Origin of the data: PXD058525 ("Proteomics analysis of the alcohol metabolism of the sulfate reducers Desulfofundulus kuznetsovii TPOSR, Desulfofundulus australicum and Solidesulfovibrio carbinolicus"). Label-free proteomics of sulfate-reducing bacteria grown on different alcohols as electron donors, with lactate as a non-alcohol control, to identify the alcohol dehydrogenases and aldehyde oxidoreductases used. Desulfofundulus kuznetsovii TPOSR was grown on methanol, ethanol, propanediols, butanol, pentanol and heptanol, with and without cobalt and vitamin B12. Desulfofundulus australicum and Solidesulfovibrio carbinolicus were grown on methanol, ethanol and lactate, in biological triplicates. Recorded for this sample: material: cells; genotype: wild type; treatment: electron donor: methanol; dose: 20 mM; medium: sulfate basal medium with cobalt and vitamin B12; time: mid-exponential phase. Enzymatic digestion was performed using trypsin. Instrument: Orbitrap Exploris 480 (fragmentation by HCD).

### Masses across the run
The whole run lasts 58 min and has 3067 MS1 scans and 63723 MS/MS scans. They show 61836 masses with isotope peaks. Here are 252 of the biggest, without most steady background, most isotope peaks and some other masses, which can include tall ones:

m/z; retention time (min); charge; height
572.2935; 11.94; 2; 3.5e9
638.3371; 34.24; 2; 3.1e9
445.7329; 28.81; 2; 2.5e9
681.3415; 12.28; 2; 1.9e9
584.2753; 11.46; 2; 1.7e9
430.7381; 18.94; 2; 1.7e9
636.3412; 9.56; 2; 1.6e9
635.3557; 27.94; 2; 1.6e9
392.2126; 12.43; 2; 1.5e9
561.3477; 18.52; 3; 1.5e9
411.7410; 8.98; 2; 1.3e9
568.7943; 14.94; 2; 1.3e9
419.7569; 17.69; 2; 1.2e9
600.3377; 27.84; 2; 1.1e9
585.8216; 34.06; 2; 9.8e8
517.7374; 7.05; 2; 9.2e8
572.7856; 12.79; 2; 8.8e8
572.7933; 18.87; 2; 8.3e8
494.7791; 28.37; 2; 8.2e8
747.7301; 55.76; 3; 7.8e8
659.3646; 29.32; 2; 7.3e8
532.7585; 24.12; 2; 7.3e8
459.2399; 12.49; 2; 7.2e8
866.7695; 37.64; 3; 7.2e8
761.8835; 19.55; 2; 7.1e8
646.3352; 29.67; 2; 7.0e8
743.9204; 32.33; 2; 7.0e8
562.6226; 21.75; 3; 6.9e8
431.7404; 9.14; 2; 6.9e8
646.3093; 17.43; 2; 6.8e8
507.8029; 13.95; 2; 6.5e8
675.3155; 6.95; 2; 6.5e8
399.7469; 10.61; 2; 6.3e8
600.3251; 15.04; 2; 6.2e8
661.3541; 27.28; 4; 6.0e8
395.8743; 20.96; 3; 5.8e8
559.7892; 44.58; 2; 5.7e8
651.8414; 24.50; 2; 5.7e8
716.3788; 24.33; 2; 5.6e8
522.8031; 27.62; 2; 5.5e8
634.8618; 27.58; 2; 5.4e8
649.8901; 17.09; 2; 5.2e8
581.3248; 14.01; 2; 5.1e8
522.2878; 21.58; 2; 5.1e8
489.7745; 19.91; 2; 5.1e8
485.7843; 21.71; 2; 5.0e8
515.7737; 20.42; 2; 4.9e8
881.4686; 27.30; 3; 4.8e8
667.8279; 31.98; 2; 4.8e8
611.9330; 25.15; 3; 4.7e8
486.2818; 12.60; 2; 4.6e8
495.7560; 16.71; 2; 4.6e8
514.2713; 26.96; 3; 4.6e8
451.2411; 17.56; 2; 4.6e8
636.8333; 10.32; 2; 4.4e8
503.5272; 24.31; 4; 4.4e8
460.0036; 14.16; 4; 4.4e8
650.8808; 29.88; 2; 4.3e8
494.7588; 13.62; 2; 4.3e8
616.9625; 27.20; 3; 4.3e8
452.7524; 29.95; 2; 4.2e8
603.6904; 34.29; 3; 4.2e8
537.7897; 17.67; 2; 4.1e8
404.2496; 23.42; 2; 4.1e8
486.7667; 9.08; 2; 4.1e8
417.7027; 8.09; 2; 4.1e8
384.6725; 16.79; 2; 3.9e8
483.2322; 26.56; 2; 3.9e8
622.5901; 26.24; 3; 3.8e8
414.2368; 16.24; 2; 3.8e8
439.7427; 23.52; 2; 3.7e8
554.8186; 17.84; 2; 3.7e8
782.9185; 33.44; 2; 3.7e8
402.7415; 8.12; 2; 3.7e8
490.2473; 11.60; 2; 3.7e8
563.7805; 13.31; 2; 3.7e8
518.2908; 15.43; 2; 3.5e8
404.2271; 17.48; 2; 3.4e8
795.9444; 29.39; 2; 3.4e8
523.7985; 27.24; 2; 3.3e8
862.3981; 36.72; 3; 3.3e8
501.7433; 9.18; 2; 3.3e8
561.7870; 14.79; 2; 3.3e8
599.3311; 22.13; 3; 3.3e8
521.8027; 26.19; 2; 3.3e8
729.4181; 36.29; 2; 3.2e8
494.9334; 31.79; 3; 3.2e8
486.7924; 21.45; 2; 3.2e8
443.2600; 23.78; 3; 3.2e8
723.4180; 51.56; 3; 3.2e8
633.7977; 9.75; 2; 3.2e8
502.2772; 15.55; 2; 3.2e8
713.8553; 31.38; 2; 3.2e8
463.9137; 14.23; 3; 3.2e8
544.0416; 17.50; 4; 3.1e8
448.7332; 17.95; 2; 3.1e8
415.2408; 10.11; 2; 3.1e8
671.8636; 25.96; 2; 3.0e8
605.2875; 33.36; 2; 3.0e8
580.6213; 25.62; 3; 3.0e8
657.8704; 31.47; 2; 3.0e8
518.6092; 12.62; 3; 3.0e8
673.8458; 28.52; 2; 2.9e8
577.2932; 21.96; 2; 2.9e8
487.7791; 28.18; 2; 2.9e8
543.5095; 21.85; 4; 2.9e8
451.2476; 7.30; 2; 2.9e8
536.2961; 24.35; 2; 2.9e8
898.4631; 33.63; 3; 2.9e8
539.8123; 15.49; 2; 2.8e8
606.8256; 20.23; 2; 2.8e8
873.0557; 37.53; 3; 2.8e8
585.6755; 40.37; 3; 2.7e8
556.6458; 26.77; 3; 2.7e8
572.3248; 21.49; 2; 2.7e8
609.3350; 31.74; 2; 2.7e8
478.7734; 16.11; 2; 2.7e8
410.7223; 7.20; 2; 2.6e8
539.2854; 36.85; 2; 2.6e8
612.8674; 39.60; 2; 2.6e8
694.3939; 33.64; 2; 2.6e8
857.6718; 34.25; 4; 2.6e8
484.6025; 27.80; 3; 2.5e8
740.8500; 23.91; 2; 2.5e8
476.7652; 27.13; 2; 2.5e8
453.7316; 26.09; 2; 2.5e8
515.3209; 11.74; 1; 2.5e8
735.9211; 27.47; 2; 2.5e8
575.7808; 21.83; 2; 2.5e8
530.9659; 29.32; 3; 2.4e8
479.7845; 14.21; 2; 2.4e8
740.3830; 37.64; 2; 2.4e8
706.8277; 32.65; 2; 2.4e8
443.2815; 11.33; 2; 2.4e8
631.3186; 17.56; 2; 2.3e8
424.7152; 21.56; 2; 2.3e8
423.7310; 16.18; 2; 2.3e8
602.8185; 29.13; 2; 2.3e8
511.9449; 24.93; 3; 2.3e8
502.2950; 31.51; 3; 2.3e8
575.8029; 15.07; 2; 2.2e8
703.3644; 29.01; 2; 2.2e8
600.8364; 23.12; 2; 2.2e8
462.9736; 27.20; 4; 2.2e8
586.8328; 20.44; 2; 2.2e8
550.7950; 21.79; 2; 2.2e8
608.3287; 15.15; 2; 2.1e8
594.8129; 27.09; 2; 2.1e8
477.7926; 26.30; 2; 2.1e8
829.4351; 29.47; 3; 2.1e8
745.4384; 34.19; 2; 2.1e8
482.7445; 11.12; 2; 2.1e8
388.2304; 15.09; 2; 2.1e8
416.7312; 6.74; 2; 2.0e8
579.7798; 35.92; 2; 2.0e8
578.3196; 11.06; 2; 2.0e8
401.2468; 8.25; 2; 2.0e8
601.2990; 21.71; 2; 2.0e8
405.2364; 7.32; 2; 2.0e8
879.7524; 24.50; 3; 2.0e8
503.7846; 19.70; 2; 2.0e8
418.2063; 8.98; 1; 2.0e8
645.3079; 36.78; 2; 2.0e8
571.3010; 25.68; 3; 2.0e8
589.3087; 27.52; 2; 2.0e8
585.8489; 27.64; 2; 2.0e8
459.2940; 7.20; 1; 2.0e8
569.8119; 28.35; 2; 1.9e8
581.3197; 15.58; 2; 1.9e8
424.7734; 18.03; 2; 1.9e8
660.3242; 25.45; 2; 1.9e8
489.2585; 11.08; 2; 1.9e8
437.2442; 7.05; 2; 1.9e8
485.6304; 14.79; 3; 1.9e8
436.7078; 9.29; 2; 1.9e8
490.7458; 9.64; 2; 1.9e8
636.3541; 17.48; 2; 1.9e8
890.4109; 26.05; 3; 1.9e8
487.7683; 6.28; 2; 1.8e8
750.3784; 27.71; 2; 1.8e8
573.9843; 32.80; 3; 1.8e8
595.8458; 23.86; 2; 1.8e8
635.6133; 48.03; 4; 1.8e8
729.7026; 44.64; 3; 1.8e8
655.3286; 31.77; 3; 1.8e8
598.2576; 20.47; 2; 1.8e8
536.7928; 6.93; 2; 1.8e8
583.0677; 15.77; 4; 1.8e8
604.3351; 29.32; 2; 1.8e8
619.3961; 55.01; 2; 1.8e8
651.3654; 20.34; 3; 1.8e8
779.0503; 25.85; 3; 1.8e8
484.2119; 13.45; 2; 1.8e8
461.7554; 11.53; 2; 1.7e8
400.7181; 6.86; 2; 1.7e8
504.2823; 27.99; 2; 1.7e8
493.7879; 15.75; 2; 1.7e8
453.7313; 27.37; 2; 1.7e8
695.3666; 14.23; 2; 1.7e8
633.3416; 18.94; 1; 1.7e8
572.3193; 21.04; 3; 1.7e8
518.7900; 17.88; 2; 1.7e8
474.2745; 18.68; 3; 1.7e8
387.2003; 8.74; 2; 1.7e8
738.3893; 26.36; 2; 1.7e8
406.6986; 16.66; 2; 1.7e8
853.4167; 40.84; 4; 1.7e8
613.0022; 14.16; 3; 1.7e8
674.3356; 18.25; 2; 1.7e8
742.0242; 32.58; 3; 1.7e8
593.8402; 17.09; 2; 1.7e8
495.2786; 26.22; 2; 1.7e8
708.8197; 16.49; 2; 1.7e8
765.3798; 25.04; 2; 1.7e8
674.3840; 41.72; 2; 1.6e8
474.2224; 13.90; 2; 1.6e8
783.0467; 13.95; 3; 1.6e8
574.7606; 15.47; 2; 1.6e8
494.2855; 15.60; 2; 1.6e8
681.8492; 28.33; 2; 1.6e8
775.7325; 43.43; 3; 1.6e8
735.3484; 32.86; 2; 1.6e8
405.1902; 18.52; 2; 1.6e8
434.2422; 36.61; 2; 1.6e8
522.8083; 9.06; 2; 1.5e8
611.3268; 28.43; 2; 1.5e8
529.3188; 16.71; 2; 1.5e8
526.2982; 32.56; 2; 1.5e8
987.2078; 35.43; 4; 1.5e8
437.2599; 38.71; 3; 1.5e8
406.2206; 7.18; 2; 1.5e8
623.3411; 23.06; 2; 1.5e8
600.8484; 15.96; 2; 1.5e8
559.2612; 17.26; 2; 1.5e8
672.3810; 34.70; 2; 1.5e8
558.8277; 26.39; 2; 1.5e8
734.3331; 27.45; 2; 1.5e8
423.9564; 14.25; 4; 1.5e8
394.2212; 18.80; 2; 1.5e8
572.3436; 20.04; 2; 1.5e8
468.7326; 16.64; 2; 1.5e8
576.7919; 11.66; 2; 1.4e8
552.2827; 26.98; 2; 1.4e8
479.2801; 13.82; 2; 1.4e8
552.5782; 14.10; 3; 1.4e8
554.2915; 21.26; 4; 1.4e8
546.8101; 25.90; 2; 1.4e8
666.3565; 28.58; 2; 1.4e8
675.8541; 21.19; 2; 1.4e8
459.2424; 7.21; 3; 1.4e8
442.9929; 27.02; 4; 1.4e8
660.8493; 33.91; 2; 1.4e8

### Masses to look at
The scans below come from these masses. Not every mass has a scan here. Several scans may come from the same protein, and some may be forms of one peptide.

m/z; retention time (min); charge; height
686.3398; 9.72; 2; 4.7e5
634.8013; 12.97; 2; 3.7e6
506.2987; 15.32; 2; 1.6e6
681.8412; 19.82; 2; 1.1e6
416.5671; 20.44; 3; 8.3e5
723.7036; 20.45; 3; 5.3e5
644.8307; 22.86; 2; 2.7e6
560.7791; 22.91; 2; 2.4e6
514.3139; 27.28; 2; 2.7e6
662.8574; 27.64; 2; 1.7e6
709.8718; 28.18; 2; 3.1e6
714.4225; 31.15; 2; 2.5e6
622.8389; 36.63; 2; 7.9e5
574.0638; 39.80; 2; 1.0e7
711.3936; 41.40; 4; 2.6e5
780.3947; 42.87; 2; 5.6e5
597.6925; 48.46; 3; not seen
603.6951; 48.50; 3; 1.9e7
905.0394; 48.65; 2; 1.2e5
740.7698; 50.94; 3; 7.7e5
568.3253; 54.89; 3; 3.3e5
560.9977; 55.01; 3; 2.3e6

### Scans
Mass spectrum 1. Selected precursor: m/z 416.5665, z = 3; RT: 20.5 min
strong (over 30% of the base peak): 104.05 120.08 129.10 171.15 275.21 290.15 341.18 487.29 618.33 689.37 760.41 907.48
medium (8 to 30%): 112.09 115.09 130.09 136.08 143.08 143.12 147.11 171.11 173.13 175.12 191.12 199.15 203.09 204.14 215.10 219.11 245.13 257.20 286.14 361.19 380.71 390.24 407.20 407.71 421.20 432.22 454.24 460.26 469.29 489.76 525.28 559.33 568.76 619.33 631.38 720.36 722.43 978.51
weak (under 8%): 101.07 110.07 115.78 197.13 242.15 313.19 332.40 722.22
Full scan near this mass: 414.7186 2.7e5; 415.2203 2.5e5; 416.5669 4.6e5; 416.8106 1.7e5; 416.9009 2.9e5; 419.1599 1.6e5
Potential peptides:
#1 VVAAFAAMPDKK, probability 99%
Fragment matches: 487.29 (y4), 120.08 (imm F), 171.15 (a2), 760.41 (y7), 689.37 (y6), 290.15 (int AAF), 129.10 (y1-H2O), 275.21 (y2), 618.33 (y5), 104.05 (imm M), 341.18 (int PDK), 907.48 (y8), 191.12 (int AF-CO), 199.15 (b2), 115.09 (int AA-CO), 143.12 (int VA-CO), 171.11 (int VA), 147.11 (y1), 525.28 (y10²⁺), 203.09 (int AM), 454.24 (y8²⁺), 219.11 (int AF), 143.08 (int AA), 489.76 (y9²⁺), 361.19 (int AAFA), 390.24 (y3), 978.51 (y9), 257.20 (y2-H2O), 559.33 (b6), 130.09 (y1-NH3), 380.71 (y7²⁺), 469.29 (y4-H2O), 242.15 (int VAA)

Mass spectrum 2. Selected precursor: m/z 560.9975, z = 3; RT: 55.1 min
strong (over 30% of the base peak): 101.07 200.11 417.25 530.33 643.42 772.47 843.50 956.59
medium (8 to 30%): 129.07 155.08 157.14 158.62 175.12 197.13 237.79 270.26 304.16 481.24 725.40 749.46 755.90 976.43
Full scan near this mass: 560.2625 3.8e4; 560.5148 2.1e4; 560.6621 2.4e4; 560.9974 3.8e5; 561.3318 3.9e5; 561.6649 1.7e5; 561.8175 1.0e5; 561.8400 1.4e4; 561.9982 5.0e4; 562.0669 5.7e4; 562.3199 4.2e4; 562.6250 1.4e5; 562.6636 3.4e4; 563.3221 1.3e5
Potential peptides:
#1 GAALNAVQIAELLLER, probability 99%
Fragment matches: 843.50 (y7), 772.47 (y6), 530.33 (y4), 643.42 (y5), 417.25 (y3), 956.59 (y8), 200.11 (b3), 101.07 (a2), 129.07 (b2), 481.24 (b6-NH3), 725.40 (b8), 175.12 (y1), 304.16 (y2)

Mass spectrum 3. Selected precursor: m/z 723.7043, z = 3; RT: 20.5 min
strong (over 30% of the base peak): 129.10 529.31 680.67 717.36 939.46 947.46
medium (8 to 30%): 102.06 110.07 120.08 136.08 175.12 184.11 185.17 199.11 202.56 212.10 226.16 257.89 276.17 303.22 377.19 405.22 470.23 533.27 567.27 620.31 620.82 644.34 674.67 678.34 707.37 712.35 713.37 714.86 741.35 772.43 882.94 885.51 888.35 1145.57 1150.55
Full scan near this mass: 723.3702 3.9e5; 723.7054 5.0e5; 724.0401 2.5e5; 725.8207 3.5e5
Potential peptides: none found

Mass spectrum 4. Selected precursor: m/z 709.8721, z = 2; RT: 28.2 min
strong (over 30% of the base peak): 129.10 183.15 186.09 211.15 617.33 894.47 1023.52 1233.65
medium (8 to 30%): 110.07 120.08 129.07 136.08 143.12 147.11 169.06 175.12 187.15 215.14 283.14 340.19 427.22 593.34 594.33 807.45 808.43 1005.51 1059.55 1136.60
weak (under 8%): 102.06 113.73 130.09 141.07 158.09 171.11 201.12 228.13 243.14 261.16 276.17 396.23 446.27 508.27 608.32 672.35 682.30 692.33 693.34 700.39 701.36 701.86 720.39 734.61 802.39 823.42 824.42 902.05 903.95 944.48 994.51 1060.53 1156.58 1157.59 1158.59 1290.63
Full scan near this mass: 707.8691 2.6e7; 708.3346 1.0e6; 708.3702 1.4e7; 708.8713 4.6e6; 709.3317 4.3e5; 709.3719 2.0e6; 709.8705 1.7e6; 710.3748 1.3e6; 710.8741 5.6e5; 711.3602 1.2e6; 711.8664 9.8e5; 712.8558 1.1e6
Potential peptides:
#1 GQPIESVDFAVTR, probability 99%
Fragment matches: 1023.52 (y9), 183.15 (int PI-CO), 1233.65 (y11), 894.47 (y8), 617.33 (y11²⁺), 186.09 (b2), 211.15 (int PI), 340.19 (int PIE), 593.34 (y5), 1136.60 (y10), 169.06 (b2-NH3), 143.12 (int AV-CO), 807.45 (y7), 120.08 (imm F), 1005.51 (y9-H2O), 175.12 (y1), 427.22 (int PIES), 283.14 (b3), 215.14 (int IE-CO), 276.17 (y2), 171.11 (int AV), 446.27 (y4), 701.86 (parent-NH3²⁺ isotope), 608.32 (y11-H2O²⁺), 201.12 (int VT), 102.06 (imm E), 701.36 (parent-NH3²⁺), 396.23 (b4), 158.09 (a2), 243.14 (int IE)

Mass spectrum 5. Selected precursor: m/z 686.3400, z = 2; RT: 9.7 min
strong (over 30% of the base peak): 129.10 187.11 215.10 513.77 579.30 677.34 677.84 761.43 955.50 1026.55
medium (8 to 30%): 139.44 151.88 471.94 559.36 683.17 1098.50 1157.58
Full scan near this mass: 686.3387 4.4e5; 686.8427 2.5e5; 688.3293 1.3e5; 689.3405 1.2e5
Potential peptides:
#1 DVMAGHSDNGLKK, probability 90%
Fragment matches: 129.10 (y1-H2O), 215.10 (b2), 579.30 (y11²⁺), 187.11 (a2), 955.50 (y9), 677.84 (parent-NH3²⁺), 1026.55 (y10), 513.77 (y10²⁺), 761.43 (y7), 677.34 (parent-H2O²⁺), 559.36 (y5), 1157.58 (y11)

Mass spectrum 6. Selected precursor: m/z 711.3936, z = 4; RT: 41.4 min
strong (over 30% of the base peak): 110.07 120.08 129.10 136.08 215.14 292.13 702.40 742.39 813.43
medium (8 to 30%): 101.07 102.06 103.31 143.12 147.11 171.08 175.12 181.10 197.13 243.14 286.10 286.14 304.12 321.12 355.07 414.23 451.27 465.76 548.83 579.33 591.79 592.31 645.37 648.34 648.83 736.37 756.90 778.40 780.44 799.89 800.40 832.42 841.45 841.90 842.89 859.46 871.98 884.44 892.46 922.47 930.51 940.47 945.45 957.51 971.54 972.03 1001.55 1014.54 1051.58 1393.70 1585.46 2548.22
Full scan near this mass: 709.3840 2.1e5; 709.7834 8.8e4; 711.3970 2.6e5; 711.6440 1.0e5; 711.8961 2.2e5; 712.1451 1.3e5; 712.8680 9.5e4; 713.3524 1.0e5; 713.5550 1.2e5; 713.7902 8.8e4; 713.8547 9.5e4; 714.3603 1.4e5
Potential peptides:
#1 IRDFLGLDAVVIHPPVDTAAYQYIR, probability 99%
Fragment matches: 136.08 (imm Y), 120.08 (imm F), 742.39 (y5), 813.43 (y6), 702.40 (b6), 110.07 (imm H), 101.07 (imm Q), 930.51 (b8), 1001.55 (b9), 579.33 (y4), 871.98 (y15²⁺), 175.12 (y1), 1393.70 (y12), 1014.54 (y18²⁺), 648.83 (y11²⁺), 451.27 (y3), 591.79 (y10-NH3²⁺), 756.90 (y13-H2O²⁺), 286.14 (int GLD), 645.37 (b5), 465.76 (b8²⁺)

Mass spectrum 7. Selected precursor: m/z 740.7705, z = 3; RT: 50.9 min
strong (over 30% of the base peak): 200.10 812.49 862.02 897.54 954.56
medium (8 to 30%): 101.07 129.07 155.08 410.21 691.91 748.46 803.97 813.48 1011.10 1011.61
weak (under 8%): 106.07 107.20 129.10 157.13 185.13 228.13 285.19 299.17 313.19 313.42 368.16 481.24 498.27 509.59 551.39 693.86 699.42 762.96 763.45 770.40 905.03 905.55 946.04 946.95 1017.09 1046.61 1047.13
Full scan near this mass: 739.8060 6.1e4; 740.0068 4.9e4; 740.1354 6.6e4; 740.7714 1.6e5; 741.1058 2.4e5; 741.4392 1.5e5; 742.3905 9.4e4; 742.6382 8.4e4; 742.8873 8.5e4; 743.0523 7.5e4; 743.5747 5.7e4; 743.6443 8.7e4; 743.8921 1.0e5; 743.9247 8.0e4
Potential peptides:
#1 GAALNAVQIAELLLERGQVRV, probability 90%
Fragment matches: 954.56 (y17²⁺), 812.49 (y14²⁺), 862.02 (y15²⁺), 897.54 (y16²⁺), 200.10 (b3), 1011.61 (y18²⁺ isotope), 748.46 (y13²⁺), 691.91 (y12²⁺), 1011.10 (y18²⁺), 129.07 (b2), 803.97 (y14-NH3²⁺), 410.21 (b5-NH3), 101.07 (a2), 481.24 (b6-NH3), 946.04 (y17-NH3²⁺), 1046.61 (y19²⁺), 313.19 (b4), 299.17 (int ALN), 185.13 (int AL), 157.13 (int AL-CO), 498.27 (b6), 285.19 (a4), 228.13 (int LN)

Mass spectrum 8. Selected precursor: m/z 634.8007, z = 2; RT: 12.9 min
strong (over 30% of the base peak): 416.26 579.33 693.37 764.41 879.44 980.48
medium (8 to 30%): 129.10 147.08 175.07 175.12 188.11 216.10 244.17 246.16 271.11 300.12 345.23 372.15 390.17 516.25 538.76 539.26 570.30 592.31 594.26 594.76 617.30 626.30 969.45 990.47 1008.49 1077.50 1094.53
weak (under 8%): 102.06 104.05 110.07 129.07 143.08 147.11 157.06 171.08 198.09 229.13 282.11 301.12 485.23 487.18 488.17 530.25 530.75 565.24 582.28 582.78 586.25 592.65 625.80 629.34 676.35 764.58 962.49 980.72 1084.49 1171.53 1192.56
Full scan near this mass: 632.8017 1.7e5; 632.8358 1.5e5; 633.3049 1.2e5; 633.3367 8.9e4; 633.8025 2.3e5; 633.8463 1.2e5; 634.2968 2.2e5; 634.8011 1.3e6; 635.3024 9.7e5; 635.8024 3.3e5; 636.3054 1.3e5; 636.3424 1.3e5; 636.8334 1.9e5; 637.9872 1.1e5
Potential peptides:
#1 SSNTDANYAVAR, probability 99%
Fragment matches: 879.44 (y8), 764.41 (y7), 693.37 (y6), 980.48 (y9), 579.33 (y5), 416.26 (y4), 246.16 (y2), 1094.53 (y10), 175.12 (y1), 345.23 (y3), 175.07 (b2), 147.08 (a2), 539.26 (y10-NH3²⁺), 216.10 (int NT), 538.76 (y10-H2O²⁺), 1077.50 (y10-NH3), 188.11 (int NT-CO), 372.15 (b4-H2O), 390.17 (b4), 271.11 (b3-H2O), 487.18 (b5-H2O), 625.80 (parent-H2O²⁺), 582.78 (y11-H2O²⁺ isotope), 198.09 (int NT-H2O), 582.28 (y11-H2O²⁺), 157.06 (b2-H2O), 488.17 (b5-NH3), 229.13 (y2-NH3), 676.35 (y6-NH3)

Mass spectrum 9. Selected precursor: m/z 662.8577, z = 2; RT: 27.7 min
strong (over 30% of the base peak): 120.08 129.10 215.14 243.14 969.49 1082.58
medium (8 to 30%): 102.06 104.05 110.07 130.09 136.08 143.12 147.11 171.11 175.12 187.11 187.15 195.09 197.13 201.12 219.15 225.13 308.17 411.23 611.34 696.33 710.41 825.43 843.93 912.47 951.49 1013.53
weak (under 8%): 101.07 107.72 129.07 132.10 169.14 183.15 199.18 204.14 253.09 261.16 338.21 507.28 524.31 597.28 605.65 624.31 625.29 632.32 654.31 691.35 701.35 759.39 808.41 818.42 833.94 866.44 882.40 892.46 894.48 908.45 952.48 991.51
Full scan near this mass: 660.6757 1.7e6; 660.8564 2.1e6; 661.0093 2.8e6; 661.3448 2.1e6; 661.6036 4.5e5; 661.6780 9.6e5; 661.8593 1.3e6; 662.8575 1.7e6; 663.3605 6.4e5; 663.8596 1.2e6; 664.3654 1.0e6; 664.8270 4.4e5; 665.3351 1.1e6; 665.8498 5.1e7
Potential peptides:
#1 EIIGSDVSLTYK, probability 99%
Fragment matches: 969.49 (y9), 215.14 (a2), 1082.58 (y10), 129.10 (y1-H2O), 243.14 (b2), 912.47 (y8), 611.34 (y5), 143.12 (int IG-CO), 147.11 (y1), 136.08 (imm Y), 171.11 (int IG), 825.43 (y7), 411.23 (y3), 201.12 (int SL), 710.41 (y6), 130.09 (y1-NH3), 225.13 (b2-H2O), 951.49 (y9-H2O), 102.06 (a1), 187.11 (int VS), 808.41 (y7-NH3), 338.21 (b3-H2O), 524.31 (y4), 507.28 (y4-NH3)

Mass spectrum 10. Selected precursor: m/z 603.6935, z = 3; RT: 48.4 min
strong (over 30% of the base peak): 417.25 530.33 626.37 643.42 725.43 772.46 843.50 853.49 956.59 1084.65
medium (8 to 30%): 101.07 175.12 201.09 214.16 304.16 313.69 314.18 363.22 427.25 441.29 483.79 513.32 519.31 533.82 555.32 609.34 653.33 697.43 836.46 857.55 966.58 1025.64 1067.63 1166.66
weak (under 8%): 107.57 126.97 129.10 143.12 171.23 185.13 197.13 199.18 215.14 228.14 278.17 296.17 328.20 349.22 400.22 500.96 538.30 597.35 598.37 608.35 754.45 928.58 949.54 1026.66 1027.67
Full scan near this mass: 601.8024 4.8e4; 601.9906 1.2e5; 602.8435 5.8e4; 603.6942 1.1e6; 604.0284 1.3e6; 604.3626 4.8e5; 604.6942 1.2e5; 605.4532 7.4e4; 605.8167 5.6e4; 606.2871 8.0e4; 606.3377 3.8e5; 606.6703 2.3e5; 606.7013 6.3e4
Compared with scan 2, this peptide measures about 128.09 Da heavier. Shared peaks include scan 2's y1, y2, y3, y4, y5, y6, y7 and y8. Shifted by that mass: that scan's b3 to 328.20 (b4 here), b8 to 853.49 (b9 here).
Potential peptides:
#1 KGAALNAVQIAELLLER, probability 99%
Fragment matches: 843.50 (y7), 626.37 (b7), 853.49 (b9), 772.46 (y6), 956.59 (y8), 725.43 (b8), 530.33 (y4), 643.42 (y5), 1084.65 (y9), 417.25 (y3), 555.32 (b6), 101.07 (imm Q), 427.25 (b9²⁺), 313.69 (b7²⁺), 483.79 (b10²⁺), 175.12 (y1), 966.58 (b10), 363.22 (b8²⁺), 1166.66 (b12), 304.16 (y2), 519.31 (b11²⁺), 1067.63 (y9-NH3), 441.29 (b5), 533.82 (y9-H2O²⁺), 609.34 (b7-NH3), 201.09 (int AE), 836.46 (b9-NH3), 538.30 (b6-NH3), 228.14 (int LN), 278.17 (b6²⁺), 754.45 (y6-H2O), 400.22 (y3-NH3), 598.37 (a7), 949.54 (b10-NH3), 328.20 (b4), 185.13 (int AL)

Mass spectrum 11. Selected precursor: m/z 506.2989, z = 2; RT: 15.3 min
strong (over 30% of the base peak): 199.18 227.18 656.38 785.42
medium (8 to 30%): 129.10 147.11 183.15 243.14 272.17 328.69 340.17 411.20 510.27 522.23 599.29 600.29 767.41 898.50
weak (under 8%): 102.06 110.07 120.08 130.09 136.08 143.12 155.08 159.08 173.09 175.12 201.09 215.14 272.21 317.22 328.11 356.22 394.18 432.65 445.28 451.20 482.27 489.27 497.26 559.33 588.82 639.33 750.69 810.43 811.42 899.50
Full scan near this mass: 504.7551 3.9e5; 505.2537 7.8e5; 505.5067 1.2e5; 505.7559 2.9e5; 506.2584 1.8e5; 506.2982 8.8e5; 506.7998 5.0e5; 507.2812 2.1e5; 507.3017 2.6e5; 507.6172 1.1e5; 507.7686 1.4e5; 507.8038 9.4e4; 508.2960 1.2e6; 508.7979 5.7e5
Potential peptides:
#1 ILEPNQAVK, probability 99%
Fragment matches: 656.38 (y6), 199.18 (a2), 785.42 (y7), 227.18 (b2), 767.41 (y7-H2O), 898.50 (y8), 129.10 (y1-H2O), 411.20 (int PNQA), 243.14 (int LE), 147.11 (y1), 510.27 (int PNQAV), 328.69 (y6²⁺), 340.17 (int PNQ), 559.33 (y5), 215.14 (int LE-CO), 445.28 (y4), 356.22 (b3), 317.22 (y3), 102.06 (imm E), 130.09 (y1-NH3)

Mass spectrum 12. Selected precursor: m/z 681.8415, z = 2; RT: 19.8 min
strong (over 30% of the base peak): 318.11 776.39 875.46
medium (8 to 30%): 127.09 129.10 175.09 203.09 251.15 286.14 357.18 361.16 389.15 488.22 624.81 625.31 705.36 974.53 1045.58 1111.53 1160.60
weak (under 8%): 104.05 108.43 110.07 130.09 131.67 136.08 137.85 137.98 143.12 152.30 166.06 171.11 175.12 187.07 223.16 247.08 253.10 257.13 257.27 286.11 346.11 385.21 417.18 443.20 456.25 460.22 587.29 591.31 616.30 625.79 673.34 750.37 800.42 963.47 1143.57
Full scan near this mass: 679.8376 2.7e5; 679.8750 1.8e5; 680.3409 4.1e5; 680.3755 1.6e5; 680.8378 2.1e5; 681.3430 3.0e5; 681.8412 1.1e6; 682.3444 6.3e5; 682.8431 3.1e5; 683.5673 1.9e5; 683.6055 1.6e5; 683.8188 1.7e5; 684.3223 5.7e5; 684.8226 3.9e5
Potential peptides:
#1 AMDAVVANSETVR, probability 99%
Fragment matches: 875.46 (y8), 776.39 (y7), 318.11 (b3), 389.15 (b4), 974.53 (y9), 705.36 (y6), 1160.60 (y11), 175.09 (a2), 1045.58 (y10), 488.22 (b5), 203.09 (b2), 286.14 (int DAV), 361.16 (a4), 460.22 (a5), 591.31 (y5), 175.12 (y1), 417.18 (int MDAV), 171.11 (int AV), 104.05 (imm M), 143.12 (int AV-CO), 385.21 (int DAVV), 247.08 (int MD), 1143.57 (y11-NH3), 187.07 (int DA), 587.29 (b6)

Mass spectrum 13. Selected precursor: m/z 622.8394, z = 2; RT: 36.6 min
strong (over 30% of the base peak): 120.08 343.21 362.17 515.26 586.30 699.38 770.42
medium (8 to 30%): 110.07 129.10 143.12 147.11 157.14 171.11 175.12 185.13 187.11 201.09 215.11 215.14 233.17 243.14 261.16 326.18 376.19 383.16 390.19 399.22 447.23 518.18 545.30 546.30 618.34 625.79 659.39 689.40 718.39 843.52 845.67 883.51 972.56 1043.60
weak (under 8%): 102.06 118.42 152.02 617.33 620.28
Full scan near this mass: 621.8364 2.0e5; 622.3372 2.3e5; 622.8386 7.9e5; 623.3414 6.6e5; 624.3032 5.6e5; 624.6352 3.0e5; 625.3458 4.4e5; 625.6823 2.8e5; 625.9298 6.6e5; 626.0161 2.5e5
Potential peptides:
#1 VDFLALAGDPAR, probability 99%
Fragment matches: 343.21 (y3), 770.42 (y8), 699.38 (y7), 586.30 (y6), 120.08 (imm F), 362.17 (b3), 515.26 (y5), 215.11 (b2), 883.51 (y9), 546.30 (b5), 447.23 (int DFLA), 261.16 (int FL), 233.17 (int FL-CO), 157.14 (int LA-CO), 175.12 (y1), 185.13 (int LA), 326.18 (y3-NH3), 659.39 (b6), 187.11 (a2)

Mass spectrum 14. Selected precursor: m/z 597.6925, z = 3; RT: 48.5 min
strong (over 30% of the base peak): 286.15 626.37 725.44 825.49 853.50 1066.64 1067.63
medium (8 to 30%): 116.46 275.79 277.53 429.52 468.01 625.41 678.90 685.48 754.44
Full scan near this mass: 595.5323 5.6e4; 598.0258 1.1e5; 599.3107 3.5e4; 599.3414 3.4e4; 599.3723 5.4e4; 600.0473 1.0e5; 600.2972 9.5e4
Potential peptides:
#1 KGAALNAVQIAELLLE[-18.0106]R, probability 40%
Fragment matches: 626.37 (b7), 825.49 (y7), 853.50 (b9), 725.44 (b8), 1066.64 (y9), 286.15 (y2), 754.44 (y6), 625.41 (y5)

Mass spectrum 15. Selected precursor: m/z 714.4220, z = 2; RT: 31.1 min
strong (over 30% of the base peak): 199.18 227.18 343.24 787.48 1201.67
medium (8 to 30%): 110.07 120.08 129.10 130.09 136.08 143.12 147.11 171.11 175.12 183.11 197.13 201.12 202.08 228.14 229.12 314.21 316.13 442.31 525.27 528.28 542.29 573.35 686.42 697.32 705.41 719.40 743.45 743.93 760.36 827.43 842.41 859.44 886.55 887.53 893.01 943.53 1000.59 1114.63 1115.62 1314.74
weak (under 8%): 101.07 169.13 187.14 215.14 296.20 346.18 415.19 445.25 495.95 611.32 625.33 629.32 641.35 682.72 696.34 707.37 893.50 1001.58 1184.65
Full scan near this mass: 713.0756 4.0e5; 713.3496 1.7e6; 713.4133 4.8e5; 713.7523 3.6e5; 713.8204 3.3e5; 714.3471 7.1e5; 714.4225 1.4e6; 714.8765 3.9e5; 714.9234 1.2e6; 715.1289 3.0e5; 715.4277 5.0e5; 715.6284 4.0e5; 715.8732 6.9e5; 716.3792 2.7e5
Potential peptides:
#1 ILSNNVTLMVPVK, probability 99%
Fragment matches: 343.24 (y3), 787.48 (y7), 199.18 (a2), 1201.67 (y11), 227.18 (b2), 129.10 (y1-H2O), 147.11 (y1), 442.31 (y4), 886.55 (y8), 201.12 (int LS), 1000.59 (y9), 573.35 (y5), 1114.63 (y10), 197.13 (int VP), 316.13 (int SNN), 202.08 (int SN), 525.27 (b5-NH3), 542.29 (b5), 183.11 (int LS-H2O), 130.09 (y1-NH3), 1314.74 (y12), 314.21 (b3), 705.41 (parent-H2O²⁺), 1184.65 (y11-NH3), 169.13 (int VP-CO), 187.14 (int TL-CO), 346.18 (int TLM), 215.14 (int TL), 296.20 (b3-H2O), 445.25 (int VTLM)

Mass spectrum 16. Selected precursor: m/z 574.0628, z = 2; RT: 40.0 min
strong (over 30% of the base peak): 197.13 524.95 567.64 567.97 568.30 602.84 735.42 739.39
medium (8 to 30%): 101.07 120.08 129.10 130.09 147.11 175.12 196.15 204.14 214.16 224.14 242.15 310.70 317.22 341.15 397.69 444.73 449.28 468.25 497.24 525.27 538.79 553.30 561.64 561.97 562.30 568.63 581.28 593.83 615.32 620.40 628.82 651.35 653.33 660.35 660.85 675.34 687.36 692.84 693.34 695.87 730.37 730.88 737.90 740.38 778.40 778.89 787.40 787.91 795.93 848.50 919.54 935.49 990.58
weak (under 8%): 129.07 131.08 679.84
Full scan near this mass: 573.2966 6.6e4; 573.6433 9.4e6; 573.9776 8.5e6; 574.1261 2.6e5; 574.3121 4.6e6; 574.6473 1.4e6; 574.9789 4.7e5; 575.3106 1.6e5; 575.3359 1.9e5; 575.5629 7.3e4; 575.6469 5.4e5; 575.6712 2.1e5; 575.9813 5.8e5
Potential peptides: unidentified

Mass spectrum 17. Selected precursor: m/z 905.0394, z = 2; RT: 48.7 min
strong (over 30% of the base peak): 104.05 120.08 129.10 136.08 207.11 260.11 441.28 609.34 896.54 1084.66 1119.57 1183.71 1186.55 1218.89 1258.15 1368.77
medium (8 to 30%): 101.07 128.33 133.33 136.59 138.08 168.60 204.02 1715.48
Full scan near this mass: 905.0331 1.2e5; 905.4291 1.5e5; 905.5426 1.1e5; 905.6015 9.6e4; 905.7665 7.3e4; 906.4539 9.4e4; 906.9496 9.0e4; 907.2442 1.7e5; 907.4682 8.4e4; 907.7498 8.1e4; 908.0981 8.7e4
Potential peptides:
#1 KGAALNAVQIAELLLER, probability 60%
Fragment matches: 609.34 (b7-NH3), 1084.66 (y9), 896.54 (parent-NH3²⁺), 1368.77 (y12), 441.28 (b5), 1183.71 (y10), 101.07 (imm Q)

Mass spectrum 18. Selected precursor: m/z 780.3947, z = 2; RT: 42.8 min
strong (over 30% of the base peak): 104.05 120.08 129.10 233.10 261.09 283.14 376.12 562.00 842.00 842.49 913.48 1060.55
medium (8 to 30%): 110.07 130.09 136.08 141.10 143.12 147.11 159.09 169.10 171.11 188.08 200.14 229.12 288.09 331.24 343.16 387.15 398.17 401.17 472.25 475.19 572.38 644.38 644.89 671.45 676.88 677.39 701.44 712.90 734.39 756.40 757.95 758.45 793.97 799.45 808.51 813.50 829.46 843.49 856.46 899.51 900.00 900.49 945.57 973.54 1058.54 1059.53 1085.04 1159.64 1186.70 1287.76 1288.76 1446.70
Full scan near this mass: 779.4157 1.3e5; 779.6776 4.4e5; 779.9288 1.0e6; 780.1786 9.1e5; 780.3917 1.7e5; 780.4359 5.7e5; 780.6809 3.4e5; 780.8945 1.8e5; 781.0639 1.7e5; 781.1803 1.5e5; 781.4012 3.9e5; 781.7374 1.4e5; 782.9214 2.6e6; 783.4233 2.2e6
Potential peptides:
#1 IDGDVFGYELLYR, probability 90%
Fragment matches: 1060.55 (y8), 120.08 (imm F), 913.48 (y7), 136.08 (imm Y), 1446.70 (y12), 288.09 (int DGD), 401.17 (b4), 229.12 (b2), 387.15 (int DGDV), 856.46 (y6)
Looks chimeric with: MEDVLKIDNLFDPANITLQHHVLQALK (4+, m/z 779.68): 147.11 (y1), 261.09 (b2), 331.24 (y3), 376.12 (b3), 475.19 (b4), 572.38 (y5), 671.45 (y6), 945.57 (y8), 1287.76 (y11)

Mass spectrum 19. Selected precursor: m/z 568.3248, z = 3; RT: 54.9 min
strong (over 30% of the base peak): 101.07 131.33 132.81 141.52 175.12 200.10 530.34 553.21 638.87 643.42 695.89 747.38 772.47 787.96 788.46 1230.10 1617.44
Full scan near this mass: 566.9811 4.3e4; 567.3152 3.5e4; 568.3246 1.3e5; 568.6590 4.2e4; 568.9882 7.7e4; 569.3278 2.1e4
Potential peptides: no confident match

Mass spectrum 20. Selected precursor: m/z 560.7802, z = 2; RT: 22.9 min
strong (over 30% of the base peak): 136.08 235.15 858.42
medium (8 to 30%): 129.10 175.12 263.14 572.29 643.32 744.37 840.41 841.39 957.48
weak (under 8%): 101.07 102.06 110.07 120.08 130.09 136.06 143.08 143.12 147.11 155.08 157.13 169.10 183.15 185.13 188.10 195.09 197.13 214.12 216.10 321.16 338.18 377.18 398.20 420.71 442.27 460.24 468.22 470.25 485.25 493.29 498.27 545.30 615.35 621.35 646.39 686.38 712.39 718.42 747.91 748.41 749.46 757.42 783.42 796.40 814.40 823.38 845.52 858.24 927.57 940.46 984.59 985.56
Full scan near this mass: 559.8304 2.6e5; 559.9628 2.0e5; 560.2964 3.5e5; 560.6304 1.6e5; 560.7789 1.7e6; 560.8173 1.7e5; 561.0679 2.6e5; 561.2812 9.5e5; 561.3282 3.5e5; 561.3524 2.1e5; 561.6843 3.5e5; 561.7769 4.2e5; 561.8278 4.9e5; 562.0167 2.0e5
Potential peptides:
#1 YVNTASFYR, probability 99%
Fragment matches: 858.42 (y7), 235.15 (a2), 136.08 (imm Y), 744.37 (y6), 643.32 (y5), 572.29 (y4), 841.39 (y7-NH3), 263.14 (b2), 840.41 (y7-H2O), 957.48 (y8), 175.12 (y1), 120.08 (imm F), 216.10 (int NT), 321.16 (y2-NH3), 420.71 (y7-H2O²⁺), 377.18 (b3), 485.25 (y3), 940.46 (y8-NH3), 188.10 (int NT-CO), 468.22 (y3-NH3), 214.12 (int VN), 338.18 (y2)

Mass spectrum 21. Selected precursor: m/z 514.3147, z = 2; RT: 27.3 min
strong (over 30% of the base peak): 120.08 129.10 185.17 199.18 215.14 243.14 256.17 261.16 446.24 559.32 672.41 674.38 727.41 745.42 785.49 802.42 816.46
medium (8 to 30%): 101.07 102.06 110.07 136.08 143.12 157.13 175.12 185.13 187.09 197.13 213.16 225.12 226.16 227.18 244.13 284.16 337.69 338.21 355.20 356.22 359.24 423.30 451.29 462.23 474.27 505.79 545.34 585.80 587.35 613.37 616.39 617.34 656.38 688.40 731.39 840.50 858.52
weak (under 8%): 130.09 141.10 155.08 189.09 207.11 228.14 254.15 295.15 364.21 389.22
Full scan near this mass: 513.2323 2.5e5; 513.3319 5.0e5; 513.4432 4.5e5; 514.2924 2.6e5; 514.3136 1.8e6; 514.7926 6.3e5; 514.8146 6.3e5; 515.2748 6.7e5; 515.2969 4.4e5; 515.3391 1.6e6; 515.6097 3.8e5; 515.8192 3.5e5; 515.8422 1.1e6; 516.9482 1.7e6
Potential peptides:
#1 ELLLIGQNK, probability 99%
Fragment matches: 559.32 (y5), 446.24 (y4), 215.14 (a2), 672.41 (y6), 243.14 (b2), 785.49 (y7), 261.16 (y2), 129.10 (y1-H2O), 356.22 (b3), 338.21 (b3-H2O), 225.12 (b2-H2O), 451.29 (b4-H2O), 102.06 (a1), 244.13 (y2-NH3), 101.07 (imm Q), 389.22 (y3), 130.09 (y1-NH3)

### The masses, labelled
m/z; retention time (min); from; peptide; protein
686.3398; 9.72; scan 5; DVMAGHSDNGLKK; Glycosyl transferase (A0A4P6HUJ3)
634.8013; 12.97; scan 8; SSNTDANYAVAR; Histidine kinase (A0A4P6HFX8)
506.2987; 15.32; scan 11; ILEPNQAVK; Histidine kinase (A0A4P6HFX8)
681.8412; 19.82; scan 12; AMDAVVANSETVR; Glycosyl transferase (A0A4P6HUJ3)
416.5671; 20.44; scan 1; VVAAFAAMPDKK; Glycosyl transferase (A0A4P6HUJ3)
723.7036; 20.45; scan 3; unassigned; -
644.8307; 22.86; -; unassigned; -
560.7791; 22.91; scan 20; YVNTASFYR; Histidine kinase (A0A4P6HFX8)
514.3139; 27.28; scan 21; ELLLIGQNK; CarD family transcriptional regulator (A0A4P6HZY8)
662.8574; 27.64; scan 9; EIIGSDVSLTYK; Histidine kinase (A0A4P6HFX8)
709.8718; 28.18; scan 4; GQPIESVDFAVTR; Histidine kinase (A0A4P6HFX8)
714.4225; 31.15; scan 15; ILSNNVTLMVPVK; CarD family transcriptional regulator (A0A4P6HZY8)
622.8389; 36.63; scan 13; VDFLALAGDPAR; Histidine kinase (A0A4P6HFX8)
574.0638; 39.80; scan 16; unassigned; -
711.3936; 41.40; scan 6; IRDFLGLDAVVIHPPVDTAAYQYIR; Glycosyl transferase (A0A4P6HUJ3)
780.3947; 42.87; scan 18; IDGDVFGYELLYR; Histidine kinase (A0A4P6HFX8)
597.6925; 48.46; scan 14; KGAALNAVQIAELLLE[-18.0106]R (only a guess); asd, if the peptide is right
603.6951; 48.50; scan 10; KGAALNAVQIAELLLER; asd
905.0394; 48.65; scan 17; KGAALNAVQIAELLLER (uncertain); asd, if the peptide is right
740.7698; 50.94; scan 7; GAALNAVQIAELLLERGQVRV; asd
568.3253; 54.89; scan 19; unassigned; -
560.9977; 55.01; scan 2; GAALNAVQIAELLLER; asd

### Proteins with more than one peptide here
- Scans 1, 5, 6 and 12: 4 peptides of Glycosyl transferase (C3Y92_18720, A0A4P6HUJ3, Solidesulfovibrio carbinolicus). These scans cover residues 154-166, 169-193, 213-224 and 362-374 of its 374 residues.
- Scans 2, 7 and 10: 3 peptides of Aspartate-semialdehyde dehydrogenase (asd, A0A4P6HNH1, Solidesulfovibrio carbinolicus). These scans cover residues 320-341 of its 341 residues. Scans 14 and 17 may belong here too.
- Scans 4, 8, 9, 11, 13, 18 and 20: 7 peptides of Histidine kinase (C3Y92_00765, A0A4P6HFX8, Solidesulfovibrio carbinolicus). These scans cover residues 2-13, 19-31, 142-153, 205-213, 232-243 and 247-268 of its 415 residues.
- Scans 15 and 21: 2 peptides of CarD family transcriptional regulator (C3Y92_07045, A0A4P6HZY8, Solidesulfovibrio carbinolicus). These scans cover residues 38-50 and 112-120 of its 170 residues.